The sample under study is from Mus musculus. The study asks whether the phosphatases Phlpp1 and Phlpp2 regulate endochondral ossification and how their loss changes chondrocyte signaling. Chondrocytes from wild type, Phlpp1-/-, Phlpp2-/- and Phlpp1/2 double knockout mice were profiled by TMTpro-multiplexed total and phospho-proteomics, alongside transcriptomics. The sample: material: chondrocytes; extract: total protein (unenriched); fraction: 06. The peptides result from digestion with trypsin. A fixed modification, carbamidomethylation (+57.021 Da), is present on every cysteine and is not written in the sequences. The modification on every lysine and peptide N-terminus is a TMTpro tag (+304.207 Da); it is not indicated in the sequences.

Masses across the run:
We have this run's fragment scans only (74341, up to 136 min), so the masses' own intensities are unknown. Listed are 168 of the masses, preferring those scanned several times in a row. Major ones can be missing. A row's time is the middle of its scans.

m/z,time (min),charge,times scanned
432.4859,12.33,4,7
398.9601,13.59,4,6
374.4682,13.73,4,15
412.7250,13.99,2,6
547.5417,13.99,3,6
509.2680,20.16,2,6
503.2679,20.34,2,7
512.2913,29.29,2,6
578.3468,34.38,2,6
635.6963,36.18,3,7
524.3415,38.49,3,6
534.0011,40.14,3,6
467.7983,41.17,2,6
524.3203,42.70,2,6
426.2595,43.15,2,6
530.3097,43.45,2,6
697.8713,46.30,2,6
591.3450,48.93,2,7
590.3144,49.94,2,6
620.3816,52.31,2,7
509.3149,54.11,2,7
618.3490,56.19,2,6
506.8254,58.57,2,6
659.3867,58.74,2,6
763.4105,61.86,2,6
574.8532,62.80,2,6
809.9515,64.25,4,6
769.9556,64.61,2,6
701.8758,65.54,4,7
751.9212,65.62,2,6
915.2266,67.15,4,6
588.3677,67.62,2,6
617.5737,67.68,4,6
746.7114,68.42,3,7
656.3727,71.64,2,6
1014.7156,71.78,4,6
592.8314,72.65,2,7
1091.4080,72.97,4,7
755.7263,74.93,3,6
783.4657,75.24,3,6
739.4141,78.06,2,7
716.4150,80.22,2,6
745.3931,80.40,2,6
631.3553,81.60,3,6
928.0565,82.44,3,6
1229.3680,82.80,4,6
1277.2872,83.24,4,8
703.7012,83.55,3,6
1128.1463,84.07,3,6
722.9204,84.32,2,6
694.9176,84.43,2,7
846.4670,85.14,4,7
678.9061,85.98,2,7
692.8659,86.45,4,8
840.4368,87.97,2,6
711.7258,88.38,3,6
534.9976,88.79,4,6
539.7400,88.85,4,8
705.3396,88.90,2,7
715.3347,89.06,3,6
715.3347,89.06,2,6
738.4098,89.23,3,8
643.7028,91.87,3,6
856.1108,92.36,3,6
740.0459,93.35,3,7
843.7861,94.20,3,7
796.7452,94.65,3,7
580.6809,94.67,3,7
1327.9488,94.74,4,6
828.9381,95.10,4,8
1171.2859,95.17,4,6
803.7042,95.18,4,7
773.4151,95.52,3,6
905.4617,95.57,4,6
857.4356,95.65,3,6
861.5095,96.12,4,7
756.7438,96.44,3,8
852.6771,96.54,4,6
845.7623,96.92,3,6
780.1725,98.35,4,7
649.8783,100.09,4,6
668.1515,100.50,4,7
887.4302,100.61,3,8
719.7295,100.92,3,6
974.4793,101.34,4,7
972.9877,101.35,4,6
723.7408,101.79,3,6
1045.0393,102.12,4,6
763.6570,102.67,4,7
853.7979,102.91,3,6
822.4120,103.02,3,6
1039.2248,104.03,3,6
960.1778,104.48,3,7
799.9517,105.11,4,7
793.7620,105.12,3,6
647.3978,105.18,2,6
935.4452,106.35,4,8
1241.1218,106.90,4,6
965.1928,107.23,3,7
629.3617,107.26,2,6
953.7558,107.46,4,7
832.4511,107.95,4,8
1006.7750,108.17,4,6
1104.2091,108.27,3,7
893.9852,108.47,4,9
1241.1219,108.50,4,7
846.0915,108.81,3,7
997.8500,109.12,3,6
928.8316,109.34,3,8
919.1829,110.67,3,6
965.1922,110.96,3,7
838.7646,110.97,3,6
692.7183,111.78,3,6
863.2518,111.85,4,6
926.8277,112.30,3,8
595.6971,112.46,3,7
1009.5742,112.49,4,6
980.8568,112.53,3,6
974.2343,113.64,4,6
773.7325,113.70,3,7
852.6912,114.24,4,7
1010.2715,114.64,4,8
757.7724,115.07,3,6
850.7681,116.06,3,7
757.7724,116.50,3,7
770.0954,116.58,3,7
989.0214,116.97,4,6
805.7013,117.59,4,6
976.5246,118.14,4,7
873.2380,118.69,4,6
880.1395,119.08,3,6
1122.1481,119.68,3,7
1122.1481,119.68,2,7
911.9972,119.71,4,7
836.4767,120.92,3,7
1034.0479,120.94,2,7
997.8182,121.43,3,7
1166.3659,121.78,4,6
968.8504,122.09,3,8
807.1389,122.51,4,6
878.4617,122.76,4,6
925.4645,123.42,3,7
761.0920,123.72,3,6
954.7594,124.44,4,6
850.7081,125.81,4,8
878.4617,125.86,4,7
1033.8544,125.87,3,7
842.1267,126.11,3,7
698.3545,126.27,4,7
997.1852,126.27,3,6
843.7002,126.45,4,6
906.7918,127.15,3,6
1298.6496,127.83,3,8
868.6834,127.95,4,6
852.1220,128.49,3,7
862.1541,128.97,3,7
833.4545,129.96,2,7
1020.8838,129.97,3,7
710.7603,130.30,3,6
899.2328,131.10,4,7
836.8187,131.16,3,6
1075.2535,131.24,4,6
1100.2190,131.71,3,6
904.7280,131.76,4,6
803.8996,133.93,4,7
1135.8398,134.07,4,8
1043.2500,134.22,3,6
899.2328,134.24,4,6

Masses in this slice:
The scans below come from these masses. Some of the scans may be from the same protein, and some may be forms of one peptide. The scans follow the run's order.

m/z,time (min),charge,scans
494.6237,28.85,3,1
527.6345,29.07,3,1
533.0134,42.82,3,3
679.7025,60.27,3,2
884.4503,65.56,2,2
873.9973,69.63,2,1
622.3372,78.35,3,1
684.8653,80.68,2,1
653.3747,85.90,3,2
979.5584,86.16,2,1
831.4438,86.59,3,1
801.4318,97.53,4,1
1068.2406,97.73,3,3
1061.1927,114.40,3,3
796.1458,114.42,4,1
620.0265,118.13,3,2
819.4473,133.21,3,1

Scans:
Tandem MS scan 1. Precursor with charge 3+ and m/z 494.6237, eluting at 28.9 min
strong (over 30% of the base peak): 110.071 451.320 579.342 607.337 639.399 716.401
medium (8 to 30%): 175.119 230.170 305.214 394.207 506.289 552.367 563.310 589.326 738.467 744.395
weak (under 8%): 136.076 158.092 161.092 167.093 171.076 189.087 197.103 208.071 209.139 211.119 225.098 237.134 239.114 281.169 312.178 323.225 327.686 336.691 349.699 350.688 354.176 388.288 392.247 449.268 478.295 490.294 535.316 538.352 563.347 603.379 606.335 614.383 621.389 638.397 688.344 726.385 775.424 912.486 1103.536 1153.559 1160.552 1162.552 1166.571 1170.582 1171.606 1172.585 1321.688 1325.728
Shortlist: {"SGGTHVSTK": "confident, 99%"}
Protein: FAT atypical cadherin 1 (Fat1, A0A1L1SQU7)
Peak identities:
y1: 451.32
y2: 552.37
y3: 639.40
y4: 738.47
b1: 392.25
b2: 449.27
b3: 506.29
b4: 607.34
b5: 744.40
y3-18: 621.39
b4-18: 589.33
b5-18: 726.39
b7-18: 912.49
a3: 478.30
a4: 579.34
a5: 716.40
internal-ST-28: 161.09
internal-ST-18: 171.08
internal-ST: 189.09
internal-HV-28: 209.14
internal-TH-28: 211.12
internal-HV: 237.13
internal-TH: 239.11
immonium H: 110.07
tag ion: 305.21

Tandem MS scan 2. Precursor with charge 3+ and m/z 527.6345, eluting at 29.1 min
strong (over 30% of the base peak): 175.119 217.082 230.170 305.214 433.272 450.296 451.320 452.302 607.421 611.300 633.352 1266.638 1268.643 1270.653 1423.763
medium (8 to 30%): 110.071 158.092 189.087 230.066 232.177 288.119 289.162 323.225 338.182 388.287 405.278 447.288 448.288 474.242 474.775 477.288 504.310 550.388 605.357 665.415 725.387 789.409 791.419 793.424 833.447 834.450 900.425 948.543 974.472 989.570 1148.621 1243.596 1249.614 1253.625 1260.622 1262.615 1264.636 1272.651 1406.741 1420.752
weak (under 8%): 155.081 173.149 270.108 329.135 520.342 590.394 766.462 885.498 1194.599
Shortlist: {"QAEPEDKR": "confident, 99%"}
Protein: FAT atypical cadherin 1 (Fat1, A0A1L1SQU7)
Peak identities:
y1: 175.12
y2: 607.42
y5: 948.54
y5(2+): 474.78
y7: 1148.62
b1: 433.27
b2: 504.31
b3: 633.35
b6: 974.47
y1-17: 158.09
y2-17: 590.39
a1: 405.28
a3: 605.36
tag ion: 305.21

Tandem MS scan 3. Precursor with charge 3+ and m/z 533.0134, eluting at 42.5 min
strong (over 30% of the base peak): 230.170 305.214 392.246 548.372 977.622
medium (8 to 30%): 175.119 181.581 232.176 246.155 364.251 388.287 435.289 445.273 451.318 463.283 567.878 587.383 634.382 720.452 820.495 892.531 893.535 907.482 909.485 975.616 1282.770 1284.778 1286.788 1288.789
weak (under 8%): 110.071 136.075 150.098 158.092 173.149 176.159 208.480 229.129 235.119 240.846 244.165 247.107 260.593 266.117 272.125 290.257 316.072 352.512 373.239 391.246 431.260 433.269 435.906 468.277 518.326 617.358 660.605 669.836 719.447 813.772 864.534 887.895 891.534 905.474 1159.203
Shortlist: {"SAPGKPK": "probable, 95%"}
Protein: FAT atypical cadherin 1 (Fat1, A0A1L1SQU7)
Peak identities:
y1: 451.32
y2: 548.37
y5(2+): 567.88
b1: 392.25
b2: 463.28
b4: 617.36
b2-18: 445.27
a1: 364.25
a2: 435.29
internal-PGK: 587.38
tag ion: 305.21

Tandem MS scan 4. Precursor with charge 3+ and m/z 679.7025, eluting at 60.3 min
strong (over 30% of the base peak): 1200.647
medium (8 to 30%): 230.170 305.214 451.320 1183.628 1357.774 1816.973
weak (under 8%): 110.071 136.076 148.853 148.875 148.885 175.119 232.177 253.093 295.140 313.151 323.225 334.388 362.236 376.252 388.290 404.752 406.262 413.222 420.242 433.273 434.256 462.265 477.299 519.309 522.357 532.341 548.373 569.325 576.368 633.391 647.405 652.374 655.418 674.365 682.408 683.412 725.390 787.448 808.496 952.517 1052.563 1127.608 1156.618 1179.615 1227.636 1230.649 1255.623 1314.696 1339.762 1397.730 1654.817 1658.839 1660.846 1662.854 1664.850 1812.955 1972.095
Shortlist: {"ATVM(ox)LYDDSNKR": "probable, 90%"}
Protein: Vasodilator-stimulated phosphoprotein (Vasp, P70460)
Peak identities:
y1: 175.12
y4: 808.50
y4(2+): 404.75
y5(2+): 462.27
y8: 1314.70
b1: 376.25
b2: 477.30
b3: 576.37
y9-64: 1397.73
a3: 548.37
immonium Y: 136.08
tag ion: 305.21

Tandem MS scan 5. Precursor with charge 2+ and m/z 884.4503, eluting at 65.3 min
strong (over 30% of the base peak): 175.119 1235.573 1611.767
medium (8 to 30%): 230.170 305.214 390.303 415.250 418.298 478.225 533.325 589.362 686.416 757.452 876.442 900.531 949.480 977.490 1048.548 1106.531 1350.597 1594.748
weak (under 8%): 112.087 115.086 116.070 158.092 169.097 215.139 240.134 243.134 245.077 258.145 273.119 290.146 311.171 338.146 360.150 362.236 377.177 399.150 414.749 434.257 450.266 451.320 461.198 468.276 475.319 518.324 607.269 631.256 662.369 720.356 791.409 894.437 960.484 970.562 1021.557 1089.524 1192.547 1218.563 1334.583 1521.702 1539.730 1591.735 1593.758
Shortlist: {"IDEETGVIETSDR": "confident, 99%"}
Protein: FAT atypical cadherin 1 (Fat1, A0A1L1SQU7)
Peak identities:
y1: 175.12
y2: 290.15
y3: 377.18
y4: 478.23
y5: 607.27
y6: 720.36
y8: 876.44
y9: 977.49
y10: 1106.53
y11: 1235.57
y12: 1350.60
b1: 418.30
b2: 533.33
b3: 662.37
b4: 791.41
b6: 949.48
b7: 1048.55
y1-17: 158.09
y2-17: 273.12
y3-17: 360.15
y4-17: 461.20
a1: 390.30
internal-IE-28: 215.14
internal-TGV-18: 240.13
internal-IE: 243.13
internal-DE: 245.08
internal-TGV: 258.15
immonium R-17: 112.09
tag ion: 305.21

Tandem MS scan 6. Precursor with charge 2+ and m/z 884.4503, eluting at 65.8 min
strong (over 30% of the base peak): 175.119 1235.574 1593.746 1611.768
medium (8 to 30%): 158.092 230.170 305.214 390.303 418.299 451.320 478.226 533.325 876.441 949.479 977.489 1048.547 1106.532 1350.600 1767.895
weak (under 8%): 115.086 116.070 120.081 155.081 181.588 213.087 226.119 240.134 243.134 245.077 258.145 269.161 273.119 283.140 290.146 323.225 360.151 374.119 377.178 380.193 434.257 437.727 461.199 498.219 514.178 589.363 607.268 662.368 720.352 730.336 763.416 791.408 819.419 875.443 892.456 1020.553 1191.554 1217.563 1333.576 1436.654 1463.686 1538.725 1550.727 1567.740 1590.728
The same precursor as scan 5. The peaks in common include scan 5's y4, y5, y6, y8, y9, y10, y11 and y12.
Shortlist: {"IDEETGVIETSDR": "confident, 99%"}
Protein: FAT atypical cadherin 1 (Fat1, A0A1L1SQU7)
Peak identities:
y1: 175.12
y2: 290.15
y3: 377.18
y4: 478.23
y5: 607.27
y6: 720.35
y7: 819.42
y8: 876.44
y9: 977.49
y10: 1106.53
y11: 1235.57
y12: 1350.60
b1: 418.30
b2: 533.33
b3: 662.37
b4: 791.41
b5: 892.46
b6: 949.48
b7: 1048.55
y1-17: 158.09
y2-17: 273.12
y3-17: 360.15
y4-17: 461.20
y11-18: 1217.56
y12-17: 1333.58
a1: 390.30
a4: 763.42
a7: 1020.55
prec-18(2+): 875.44
prec: 1767.90
internal-TGV-18: 240.13
internal-IE: 243.13
internal-DE: 245.08
internal-TGV: 258.15
internal-DEE: 374.12
tag ion: 305.21

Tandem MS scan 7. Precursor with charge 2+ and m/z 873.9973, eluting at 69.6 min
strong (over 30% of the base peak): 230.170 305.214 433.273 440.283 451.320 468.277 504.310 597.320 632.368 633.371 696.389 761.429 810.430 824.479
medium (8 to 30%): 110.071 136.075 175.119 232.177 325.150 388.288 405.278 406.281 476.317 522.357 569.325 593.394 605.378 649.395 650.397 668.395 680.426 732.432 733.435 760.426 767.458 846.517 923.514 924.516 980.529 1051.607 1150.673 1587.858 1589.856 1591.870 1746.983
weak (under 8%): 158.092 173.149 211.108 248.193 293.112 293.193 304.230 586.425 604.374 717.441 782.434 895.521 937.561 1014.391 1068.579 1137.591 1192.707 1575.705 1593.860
Shortlist: {"YEVNIGSSAAK": "confident, 99%"}
Protein: FAT atypical cadherin 1 (Fat1, A0A1L1SQU7)
Peak identities:
y1: 451.32
y2: 522.36
y3: 593.39
y4: 680.43
y5: 767.46
y6: 824.48
y7: 937.56
y8: 1051.61
y9: 1150.67
b1: 468.28
b2: 597.32
b3: 696.39
b4: 810.43
b5: 923.51
b6: 980.53
a1: 440.28
a2: 569.33
a3: 668.40
a4: 782.43
a5: 895.52
prec: 1746.98
immonium Y: 136.08
tag ion: 305.21
b5 iso1: 924.52

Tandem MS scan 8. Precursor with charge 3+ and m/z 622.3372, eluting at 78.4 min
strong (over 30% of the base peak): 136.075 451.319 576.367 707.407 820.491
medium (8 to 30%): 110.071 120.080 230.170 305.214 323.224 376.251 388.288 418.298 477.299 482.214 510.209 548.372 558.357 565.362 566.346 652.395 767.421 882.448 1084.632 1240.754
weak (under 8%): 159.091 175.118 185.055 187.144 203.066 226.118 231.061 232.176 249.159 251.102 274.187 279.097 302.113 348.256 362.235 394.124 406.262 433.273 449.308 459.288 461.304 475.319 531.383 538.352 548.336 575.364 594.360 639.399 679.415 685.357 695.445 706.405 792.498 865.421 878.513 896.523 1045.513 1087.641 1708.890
Compared with scan 4, this peptide measures about 172.10 Da lighter. Recurring here: that scan's b1, b2 and b3.
Shortlist: {"ATVMLYDDSNK": "confident, 99%"}
Protein: Vasodilator-stimulated phosphoprotein (Vasp, P70460)
Peak identities:
y1: 451.32
y2: 565.36
y3: 652.40
y4: 767.42
y5: 882.45
y6: 1045.51
b1: 376.25
b2: 477.30
b3: 576.37
b4: 707.41
b5: 820.49
y2-17: 548.34
y5-17: 865.42
b2-18: 459.29
b3-18: 558.36
a1: 348.26
a2: 449.31
a3: 548.37
a4: 679.42
a5: 792.50
internal-DS-18: 185.06
internal-DS: 203.07
internal-DD: 231.06
internal-YD-28: 251.10
internal-YD: 279.10
internal-YDD: 394.12
immonium Y: 136.08
tag ion: 305.21

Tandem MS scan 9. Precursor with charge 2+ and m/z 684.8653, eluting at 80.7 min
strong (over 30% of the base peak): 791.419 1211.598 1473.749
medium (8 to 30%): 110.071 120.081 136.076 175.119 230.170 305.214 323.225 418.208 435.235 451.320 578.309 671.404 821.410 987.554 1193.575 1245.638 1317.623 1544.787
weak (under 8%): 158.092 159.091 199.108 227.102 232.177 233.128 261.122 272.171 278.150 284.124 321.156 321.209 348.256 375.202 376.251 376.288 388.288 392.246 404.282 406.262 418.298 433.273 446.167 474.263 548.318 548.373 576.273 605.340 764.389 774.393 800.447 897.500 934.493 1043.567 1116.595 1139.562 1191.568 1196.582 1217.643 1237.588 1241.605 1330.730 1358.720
Shortlist: {"ASDWGLPYR": "confident, 99%"}
Protein: FAT atypical cadherin 1 (Fat1, A0A1L1SQU7)
Peak identities:
y1: 175.12
y3: 435.24
y4: 548.32
y5: 605.34
y6: 791.42
b1: 376.25
b3: 578.31
b4: 764.39
b5: 821.41
b6: 934.49
y1-17: 158.09
y2-17: 321.16
y3-17: 418.21
y6-17: 774.39
a1: 348.26
internal-SDWG: 446.17
immonium Y: 136.08
immonium W: 159.09
tag ion: 305.21

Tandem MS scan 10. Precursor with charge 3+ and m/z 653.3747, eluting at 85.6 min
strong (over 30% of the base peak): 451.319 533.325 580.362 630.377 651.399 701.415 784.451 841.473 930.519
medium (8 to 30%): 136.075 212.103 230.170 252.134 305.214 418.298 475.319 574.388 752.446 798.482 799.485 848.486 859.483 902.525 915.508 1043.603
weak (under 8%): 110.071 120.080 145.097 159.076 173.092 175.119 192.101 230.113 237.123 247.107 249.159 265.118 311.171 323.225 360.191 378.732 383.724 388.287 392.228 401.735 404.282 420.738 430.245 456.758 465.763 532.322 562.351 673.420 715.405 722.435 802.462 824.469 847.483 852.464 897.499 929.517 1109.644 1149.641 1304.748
Shortlist: {"LDPATGALYTAEK": "confident, 99%"}
Protein: FAT atypical cadherin 1 (Fat1, A0A1L1SQU7)
Peak identities:
y1: 451.32
y2: 580.36
y3: 651.40
y4: 752.45
y5: 915.51
b1: 418.30
b2: 533.33
b3: 630.38
b4: 701.42
b5: 802.46
b6: 859.48
b7: 930.52
b8: 1043.60
y2-18: 562.35
y5-18: 897.50
b5-18: 784.45
b6-18: 841.47
a4: 673.42
a7: 902.53
internal-AT-28: 145.10
internal-TG: 159.08
internal-AT: 173.09
internal-ATG-18: 212.10
internal-ATG: 230.11
internal-YT-28: 237.12
internal-YT-18: 247.11
internal-YT: 265.12
immonium Y: 136.08
tag ion: 305.21

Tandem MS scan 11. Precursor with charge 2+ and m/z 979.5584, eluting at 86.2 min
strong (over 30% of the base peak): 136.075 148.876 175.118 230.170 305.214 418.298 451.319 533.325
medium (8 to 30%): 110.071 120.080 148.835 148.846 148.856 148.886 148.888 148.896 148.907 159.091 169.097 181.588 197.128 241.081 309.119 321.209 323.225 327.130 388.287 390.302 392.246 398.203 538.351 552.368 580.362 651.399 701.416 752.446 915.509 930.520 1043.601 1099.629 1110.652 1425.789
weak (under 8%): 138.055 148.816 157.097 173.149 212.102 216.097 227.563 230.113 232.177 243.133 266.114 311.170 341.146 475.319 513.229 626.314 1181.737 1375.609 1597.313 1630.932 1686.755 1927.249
The same neutral mass as scan 10, in a different charge state. Shared peaks include that scan's b4, b7, b8, y1, y2, y3, y4 and y5.
Shortlist: {"LDPATGALYTAEK": "confident, 99%"}
Protein: FAT atypical cadherin 1 (Fat1, A0A1L1SQU7)
Peak identities:
y1: 451.32
y2: 580.36
y3: 651.40
y4: 752.45
y5: 915.51
y7: 1099.63
y11: 1425.79
b1: 418.30
b2: 533.33
b4: 701.42
b7: 930.52
b8: 1043.60
a1: 390.30
internal-ATG-18: 212.10
internal-ATG: 230.11
internal-PATGA: 398.20
immonium Y: 136.08
tag ion: 305.21

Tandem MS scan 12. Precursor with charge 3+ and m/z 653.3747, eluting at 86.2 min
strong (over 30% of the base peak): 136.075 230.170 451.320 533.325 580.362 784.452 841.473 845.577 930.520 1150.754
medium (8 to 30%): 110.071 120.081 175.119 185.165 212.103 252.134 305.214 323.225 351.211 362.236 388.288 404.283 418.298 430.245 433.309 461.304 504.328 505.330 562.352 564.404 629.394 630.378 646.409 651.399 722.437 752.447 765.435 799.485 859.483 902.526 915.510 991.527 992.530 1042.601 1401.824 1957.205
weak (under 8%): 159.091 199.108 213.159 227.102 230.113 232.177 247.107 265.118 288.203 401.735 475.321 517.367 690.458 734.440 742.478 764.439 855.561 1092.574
Same precursor as scan 10. Recurring here: that scan's b3, b6, b7, y1, y2, y3, y4 and y5.
Shortlist: {"LDPATGALYTAEK": "confident, 99%"}
Protein: FAT atypical cadherin 1 (Fat1, A0A1L1SQU7)
Peak identities:
y1: 451.32
y2: 580.36
y3: 651.40
y4: 752.45
y5: 915.51
b1: 418.30
b2: 533.33
b3: 630.38
b6: 859.48
b7: 930.52
y1-18: 433.31
y2-18: 562.35
y4-18: 734.44
b5-18: 784.45
b6-18: 841.47
a2: 505.33
a7: 902.53
internal-ATG-18: 212.10
internal-ATG: 230.11
internal-YT-18: 247.11
internal-YT: 265.12
immonium Y: 136.08
tag ion: 305.21

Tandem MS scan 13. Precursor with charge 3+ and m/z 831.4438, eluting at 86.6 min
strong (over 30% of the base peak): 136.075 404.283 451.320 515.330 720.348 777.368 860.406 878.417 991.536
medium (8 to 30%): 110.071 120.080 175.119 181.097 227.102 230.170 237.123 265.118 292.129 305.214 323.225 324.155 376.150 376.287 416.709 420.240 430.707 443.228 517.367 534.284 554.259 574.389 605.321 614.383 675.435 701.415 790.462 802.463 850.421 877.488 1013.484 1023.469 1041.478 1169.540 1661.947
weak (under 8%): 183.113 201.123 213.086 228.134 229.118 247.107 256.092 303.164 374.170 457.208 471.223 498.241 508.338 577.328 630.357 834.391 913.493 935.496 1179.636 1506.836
Shortlist: {"VLGTN(deam)SNPPEFTQTSYK": "confident, 99%"}
Protein: FAT atypical cadherin 1 (Fat1, A0A1L1SQU7)
Peak identities:
y1: 451.32
y2: 614.38
y3: 701.42
y4: 802.46
b1: 404.28
b2: 517.37
b3: 574.39
b4: 675.44
b5: 790.46
b6: 877.49
b7: 991.54
y5-17: 913.49
a1: 376.29
internal-PPE: 324.16
internal-PEF: 374.17
internal-PPEF: 471.22
immonium F: 120.08
immonium Y: 136.08
tag ion: 305.21

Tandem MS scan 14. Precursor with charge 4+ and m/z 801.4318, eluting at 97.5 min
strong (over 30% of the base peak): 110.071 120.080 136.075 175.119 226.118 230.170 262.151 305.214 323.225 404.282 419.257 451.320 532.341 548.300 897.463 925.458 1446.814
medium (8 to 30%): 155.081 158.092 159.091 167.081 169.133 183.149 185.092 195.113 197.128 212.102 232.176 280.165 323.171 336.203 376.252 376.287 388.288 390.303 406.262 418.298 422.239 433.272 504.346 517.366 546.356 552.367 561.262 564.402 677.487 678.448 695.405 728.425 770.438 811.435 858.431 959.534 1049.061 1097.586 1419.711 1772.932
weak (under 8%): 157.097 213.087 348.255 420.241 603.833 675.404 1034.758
Shortlist: {"NIYSDIPPQVPVRPISYTPSIPSDSR": "probable, 90%"}
Protein: FAT atypical cadherin 1 (Fat1, A0A1L1SQU7)
Peak identities:
y1: 175.12
y2: 262.15
y5: 561.26
y8: 858.43
y13: 1419.71
b1: 419.26
b2: 532.34
b3: 695.41
b5: 897.46
y1-17: 158.09
a2: 504.35
internal-PPQ: 323.17
internal-PPQV: 422.24
immonium Y: 136.08
tag ion: 305.21

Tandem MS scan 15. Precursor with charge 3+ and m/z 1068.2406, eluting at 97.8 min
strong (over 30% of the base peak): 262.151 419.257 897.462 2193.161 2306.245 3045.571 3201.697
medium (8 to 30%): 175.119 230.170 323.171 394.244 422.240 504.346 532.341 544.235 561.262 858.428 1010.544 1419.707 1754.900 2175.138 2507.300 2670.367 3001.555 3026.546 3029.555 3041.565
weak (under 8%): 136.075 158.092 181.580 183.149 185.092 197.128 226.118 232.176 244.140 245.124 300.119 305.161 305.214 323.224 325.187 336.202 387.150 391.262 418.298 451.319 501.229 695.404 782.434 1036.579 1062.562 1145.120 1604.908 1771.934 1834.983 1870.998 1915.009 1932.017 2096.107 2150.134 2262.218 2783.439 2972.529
The same neutral mass as scan 14, at another charge and at about the same time. Shared peaks include scan 14's b2, b3, b5, y1, y2, y5, y8 and y13.
Shortlist: {"NIYSDIPPQVPVRPISYTPSIPSDSR": "confident, 99%"}
Protein: FAT atypical cadherin 1 (Fat1, A0A1L1SQU7)
Peak identities:
y1: 175.12
y2: 262.15
y5: 561.26
y8: 858.43
y13: 1419.71
y16: 1771.93
y17: 1871.00
y19: 2096.11
y20: 2193.16
y21: 2306.25
b1: 419.26
b2: 532.34
b3: 695.40
b4: 782.43
b5: 897.46
b6: 1010.54
y1-17: 158.09
y2-18: 244.14
y2-17: 245.12
y5-17: 544.24
y16-17: 1754.90
y20-18: 2175.14
y21-17(2+): 1145.12
a1: 391.26
a2: 504.35
prec-17(3+): 1062.56
internal-PS: 185.09
internal-VP: 197.13
internal-PQ: 226.12
internal-PSD: 300.12
internal-PPQ: 323.17
internal-PQV: 325.19
internal-PSDS: 387.15
internal-PPQV: 422.24
immonium Y: 136.08
tag ion: 305.21

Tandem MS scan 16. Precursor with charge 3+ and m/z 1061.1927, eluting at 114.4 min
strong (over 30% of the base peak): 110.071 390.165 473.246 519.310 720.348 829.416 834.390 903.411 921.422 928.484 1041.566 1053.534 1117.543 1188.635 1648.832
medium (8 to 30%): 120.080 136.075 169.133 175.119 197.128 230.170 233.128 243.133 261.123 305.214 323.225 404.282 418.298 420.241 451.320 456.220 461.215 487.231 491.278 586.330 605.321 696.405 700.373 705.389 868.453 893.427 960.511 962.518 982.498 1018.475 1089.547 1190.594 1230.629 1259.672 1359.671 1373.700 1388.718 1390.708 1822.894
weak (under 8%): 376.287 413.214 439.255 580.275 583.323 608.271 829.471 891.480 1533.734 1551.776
Shortlist: {"DANDNSPVLESSPYEAFIVENLPGGSR": "confident, 99%"}
Protein: FAT atypical cadherin 1 (Fat1, A0A1L1SQU7)
Peak identities:
y1: 175.12
y5: 473.25
y6: 586.33
y7: 700.37
y8: 829.42
y9: 928.48
y10: 1041.57
y11: 1188.64
y12: 1259.67
y13: 1388.72
y14: 1551.78
y15: 1648.83
y17: 1822.89
b1: 420.24
b2: 491.28
b3: 605.32
b4: 720.35
b5: 834.39
b6: 921.42
b7: 1018.48
b8: 1117.54
b9: 1230.63
b10: 1359.67
b12: 1533.73
y5-17: 456.22
b6-18: 903.41
a6: 893.43
a8: 1089.55
internal-PV-28: 169.13
internal-PV: 197.13
internal-PY-28: 233.13
internal-LE: 243.13
internal-PY: 261.12
internal-PYE: 390.17
internal-PVLE: 439.26
internal-PYEAF: 608.27
immonium F: 120.08
immonium Y: 136.08
tag ion: 305.21

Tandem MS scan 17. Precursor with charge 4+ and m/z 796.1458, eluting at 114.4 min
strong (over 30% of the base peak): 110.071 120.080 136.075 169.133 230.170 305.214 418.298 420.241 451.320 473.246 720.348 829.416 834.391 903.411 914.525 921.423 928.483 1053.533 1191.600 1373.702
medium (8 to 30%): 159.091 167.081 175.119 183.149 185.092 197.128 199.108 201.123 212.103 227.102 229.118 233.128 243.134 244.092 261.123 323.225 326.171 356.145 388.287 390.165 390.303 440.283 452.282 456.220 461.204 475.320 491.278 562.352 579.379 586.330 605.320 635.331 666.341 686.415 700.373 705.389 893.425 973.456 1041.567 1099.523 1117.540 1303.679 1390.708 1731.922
The same neutral mass as scan 16, at another charge and at about the same time. Recurring here: that scan's b8, y1, y5, y6, y7, y8, y9 and y10.
Shortlist: {"DANDNSPVLESSPYEAFIVENLPGGSR": "confident, 99%"}
Protein: FAT atypical cadherin 1 (Fat1, A0A1L1SQU7)
Peak identities:
y1: 175.12
y5: 473.25
y6: 586.33
y7: 700.37
y8: 829.42
y9: 928.48
y10: 1041.57
b1: 420.24
b2: 491.28
b3: 605.32
b4: 720.35
b5: 834.39
b6: 921.42
b8: 1117.54
y5-17: 456.22
b6-18: 903.41
b8-18: 1099.52
a6: 893.43
internal-SP-18: 167.08
internal-PV-28: 169.13
internal-SP: 185.09
internal-PV: 197.13
internal-VE-28: 201.12
internal-PGG: 212.10
internal-VE: 229.12
internal-PY-28: 233.13
internal-LE: 243.13
internal-EN: 244.09
internal-PY: 261.12
internal-PYE: 390.17
internal-PYEA: 461.20
immonium F: 120.08
immonium Y: 136.08
tag ion: 305.21

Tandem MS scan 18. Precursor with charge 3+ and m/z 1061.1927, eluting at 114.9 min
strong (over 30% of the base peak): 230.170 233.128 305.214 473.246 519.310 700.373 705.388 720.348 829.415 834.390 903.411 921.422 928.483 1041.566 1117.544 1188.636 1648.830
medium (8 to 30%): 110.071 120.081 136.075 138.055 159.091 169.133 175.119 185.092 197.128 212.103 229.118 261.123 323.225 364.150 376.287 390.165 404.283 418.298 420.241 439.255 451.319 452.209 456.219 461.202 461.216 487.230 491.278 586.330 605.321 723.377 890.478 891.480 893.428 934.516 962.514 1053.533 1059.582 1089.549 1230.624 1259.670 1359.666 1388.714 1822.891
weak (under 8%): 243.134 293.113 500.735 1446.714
Same precursor as scan 16. The peaks in common include scan 16's y8, y9, y10, y11, y12, y13, y15 and y17.
Shortlist: {"DANDNSPVLESSPYEAFIVENLPGGSR": "confident, 99%"}
Protein: FAT atypical cadherin 1 (Fat1, A0A1L1SQU7)
Peak identities:
y1: 175.12
y5: 473.25
y6: 586.33
y7: 700.37
y8: 829.42
y9: 928.48
y10: 1041.57
y11: 1188.64
y12: 1259.67
y13: 1388.71
y15: 1648.83
y17: 1822.89
b1: 420.24
b2: 491.28
b3: 605.32
b4: 720.35
b5: 834.39
b6: 921.42
b8: 1117.54
b9: 1230.62
b10: 1359.67
b11: 1446.71
y5-17: 456.22
b6-18: 903.41
a6: 893.43
a8: 1089.55
internal-PV-28: 169.13
internal-SP: 185.09
internal-PV: 197.13
internal-PGG: 212.10
internal-VE: 229.12
internal-PY-28: 233.13
internal-LE: 243.13
internal-PY: 261.12
internal-YE: 293.11
internal-YEA: 364.15
internal-PYE: 390.17
internal-PVLE: 439.26
internal-PYEA: 461.20
immonium F: 120.08
immonium Y: 136.08
tag ion: 305.21

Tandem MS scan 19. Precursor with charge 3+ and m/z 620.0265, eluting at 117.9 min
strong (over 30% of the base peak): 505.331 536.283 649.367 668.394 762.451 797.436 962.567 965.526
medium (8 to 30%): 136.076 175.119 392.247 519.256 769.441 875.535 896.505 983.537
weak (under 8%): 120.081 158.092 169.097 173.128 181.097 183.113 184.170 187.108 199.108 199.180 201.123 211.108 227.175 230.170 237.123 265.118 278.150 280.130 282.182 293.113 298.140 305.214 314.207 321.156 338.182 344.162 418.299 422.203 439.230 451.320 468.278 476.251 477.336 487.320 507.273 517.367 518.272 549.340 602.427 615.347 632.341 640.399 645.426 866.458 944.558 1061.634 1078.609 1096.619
Shortlist: {"SLYEVSLLLPTYR": "confident, 99%"}
Protein: FAT atypical cadherin 1 (Fat1, A0A1L1SQU7)
Peak identities:
y1: 175.12
y2: 338.18
y3: 439.23
y4: 536.28
y5: 649.37
y6: 762.45
y7: 875.54
y8: 962.57
y9: 1061.63
b1: 392.25
b2: 505.33
b3: 668.39
b4: 797.44
b5: 896.51
b6: 983.54
b7: 1096.62
y1-17: 158.09
y2-17: 321.16
y3-17: 422.20
y4-18: 518.27
y4-17: 519.26
y5-17: 632.34
y8-18: 944.56
b2-18: 487.32
b6-18: 965.53
b7-18: 1078.61
a2: 477.34
a3: 640.40
a4: 769.44
internal-VS-18: 169.10
internal-SL-28: 173.13
internal-PT-18: 181.10
internal-SL-18: 183.11
internal-VS: 187.11
internal-PT: 199.11
internal-LL-28: 199.18
internal-SL: 201.12
internal-LL: 227.18
internal-TY-28: 237.12
internal-TY: 265.12
internal-YE: 293.11
internal-SLL: 314.21
immonium Y: 136.08
tag ion: 305.21

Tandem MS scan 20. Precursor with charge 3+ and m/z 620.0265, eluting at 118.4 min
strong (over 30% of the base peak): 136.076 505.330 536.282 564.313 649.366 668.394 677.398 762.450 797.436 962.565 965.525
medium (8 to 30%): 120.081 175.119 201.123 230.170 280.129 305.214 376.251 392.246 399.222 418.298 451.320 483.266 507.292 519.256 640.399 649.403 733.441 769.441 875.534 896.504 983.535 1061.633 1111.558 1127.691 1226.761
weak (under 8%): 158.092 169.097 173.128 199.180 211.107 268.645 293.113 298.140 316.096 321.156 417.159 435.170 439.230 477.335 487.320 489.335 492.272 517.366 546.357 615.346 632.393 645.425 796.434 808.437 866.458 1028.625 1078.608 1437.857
Same precursor as scan 19. The peaks in common include scan 19's y1, y3, y4, y5, y6, y7, y8 and y9.
Shortlist: {"SLYEVSLLLPTYR": "confident, 99%"}
Protein: FAT atypical cadherin 1 (Fat1, A0A1L1SQU7)
Peak identities:
y1: 175.12
y3: 439.23
y4: 536.28
y4(2+): 268.65
y5: 649.37
y6: 762.45
y7: 875.53
y8: 962.57
y9: 1061.63
b1: 392.25
b2: 505.33
b3: 668.39
b4: 797.44
b5: 896.50
b6: 983.54
y1-17: 158.09
y2-17: 321.16
y4-17: 519.26
b2-18: 487.32
b6-18: 965.53
b7-18: 1078.61
a2: 477.34
a3: 640.40
a4: 769.44
internal-SL-28: 173.13
internal-SL: 201.12
internal-YE: 293.11
immonium Y: 136.08
tag ion: 305.21

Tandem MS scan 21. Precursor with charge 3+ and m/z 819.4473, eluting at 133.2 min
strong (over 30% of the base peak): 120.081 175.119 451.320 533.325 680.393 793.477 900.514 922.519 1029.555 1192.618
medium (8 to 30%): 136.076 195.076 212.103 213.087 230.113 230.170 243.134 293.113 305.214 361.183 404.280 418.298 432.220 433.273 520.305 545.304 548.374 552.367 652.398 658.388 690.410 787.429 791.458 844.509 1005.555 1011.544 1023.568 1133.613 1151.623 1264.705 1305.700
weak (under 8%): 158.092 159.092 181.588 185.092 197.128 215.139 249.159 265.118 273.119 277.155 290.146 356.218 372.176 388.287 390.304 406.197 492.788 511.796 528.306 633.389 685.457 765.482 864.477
Shortlist: {"LDFLETQLYELEILAADR": "confident, 99%"}
Protein: FAT atypical cadherin 1 (Fat1, A0A1L1SQU7)
Peak identities:
y1: 175.12
y2: 290.15
y3: 361.18
y4: 432.22
y5: 545.30
y6: 658.39
y7: 787.43
y8: 900.51
y9: 1029.56
y10: 1192.62
y11: 1305.70
b1: 418.30
b2: 533.33
b3: 680.39
b4: 793.48
b5: 922.52
b6: 1023.57
b7: 1151.62
b8: 1264.71
y1-17: 158.09
y2-17: 273.12
y9-18: 1011.54
b6-18: 1005.56
b7-18: 1133.61
a1: 390.30
a3: 652.40
a4: 765.48
internal-TQ-18: 212.10
internal-LE-28: 215.14
internal-TQ: 230.11
internal-LE: 243.13
internal-LY-28: 249.16
internal-YE-28: 265.12
internal-LY: 277.16
internal-YE: 293.11
internal-LEI: 356.22
internal-ELE: 372.18
internal-LYE: 406.20
immonium F: 120.08
immonium Y: 136.08
tag ion: 305.21

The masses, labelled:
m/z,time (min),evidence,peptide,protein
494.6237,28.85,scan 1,SGGTHVSTK,Fat1
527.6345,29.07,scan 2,QAEPEDKR,Fat1
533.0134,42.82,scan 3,SAPGKPK,Fat1
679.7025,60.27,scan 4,ATVM(ox)LYDDSNKR,Vasp
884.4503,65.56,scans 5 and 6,IDEETGVIETSDR,Fat1
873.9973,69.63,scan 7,YEVNIGSSAAK,Fat1
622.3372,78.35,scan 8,ATVMLYDDSNK,Vasp
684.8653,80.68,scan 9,ASDWGLPYR,Fat1
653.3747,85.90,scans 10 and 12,LDPATGALYTAEK,Fat1
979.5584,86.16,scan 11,LDPATGALYTAEK,Fat1
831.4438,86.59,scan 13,VLGTN(deam)SNPPEFTQTSYK,Fat1
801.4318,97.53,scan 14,NIYSDIPPQVPVRPISYTPSIPSDSR,Fat1
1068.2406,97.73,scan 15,NIYSDIPPQVPVRPISYTPSIPSDSR,Fat1
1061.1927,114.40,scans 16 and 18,DANDNSPVLESSPYEAFIVENLPGGSR,Fat1
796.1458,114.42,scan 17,DANDNSPVLESSPYEAFIVENLPGGSR,Fat1
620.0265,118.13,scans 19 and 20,SLYEVSLLLPTYR,Fat1
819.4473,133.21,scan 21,LDFLETQLYELEILAADR,Fat1

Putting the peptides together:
- Scans 1, 2, 3, 5, 6, 7, 9, 10, 11, 12, 13, 14, 15, 16, 17, 18, 19, 20 and 21: 12 peptides of FAT atypical cadherin 1 (Fat1, A0A1L1SQU7). These scans cover residues 211-228, 405-411, 454-470, 541-549, 1085-1097, 1532-1544, 1907-1919, 2626-2636, 2826-2852, 3726-3734, 4238-4245 and 4265-4290 of its 4645 residues.
- Scans 4 and 8: 2 peptides of Vasodilator-stimulated phosphoprotein (Vasp, P70460). These scans cover residues 11-22 of its 375 residues.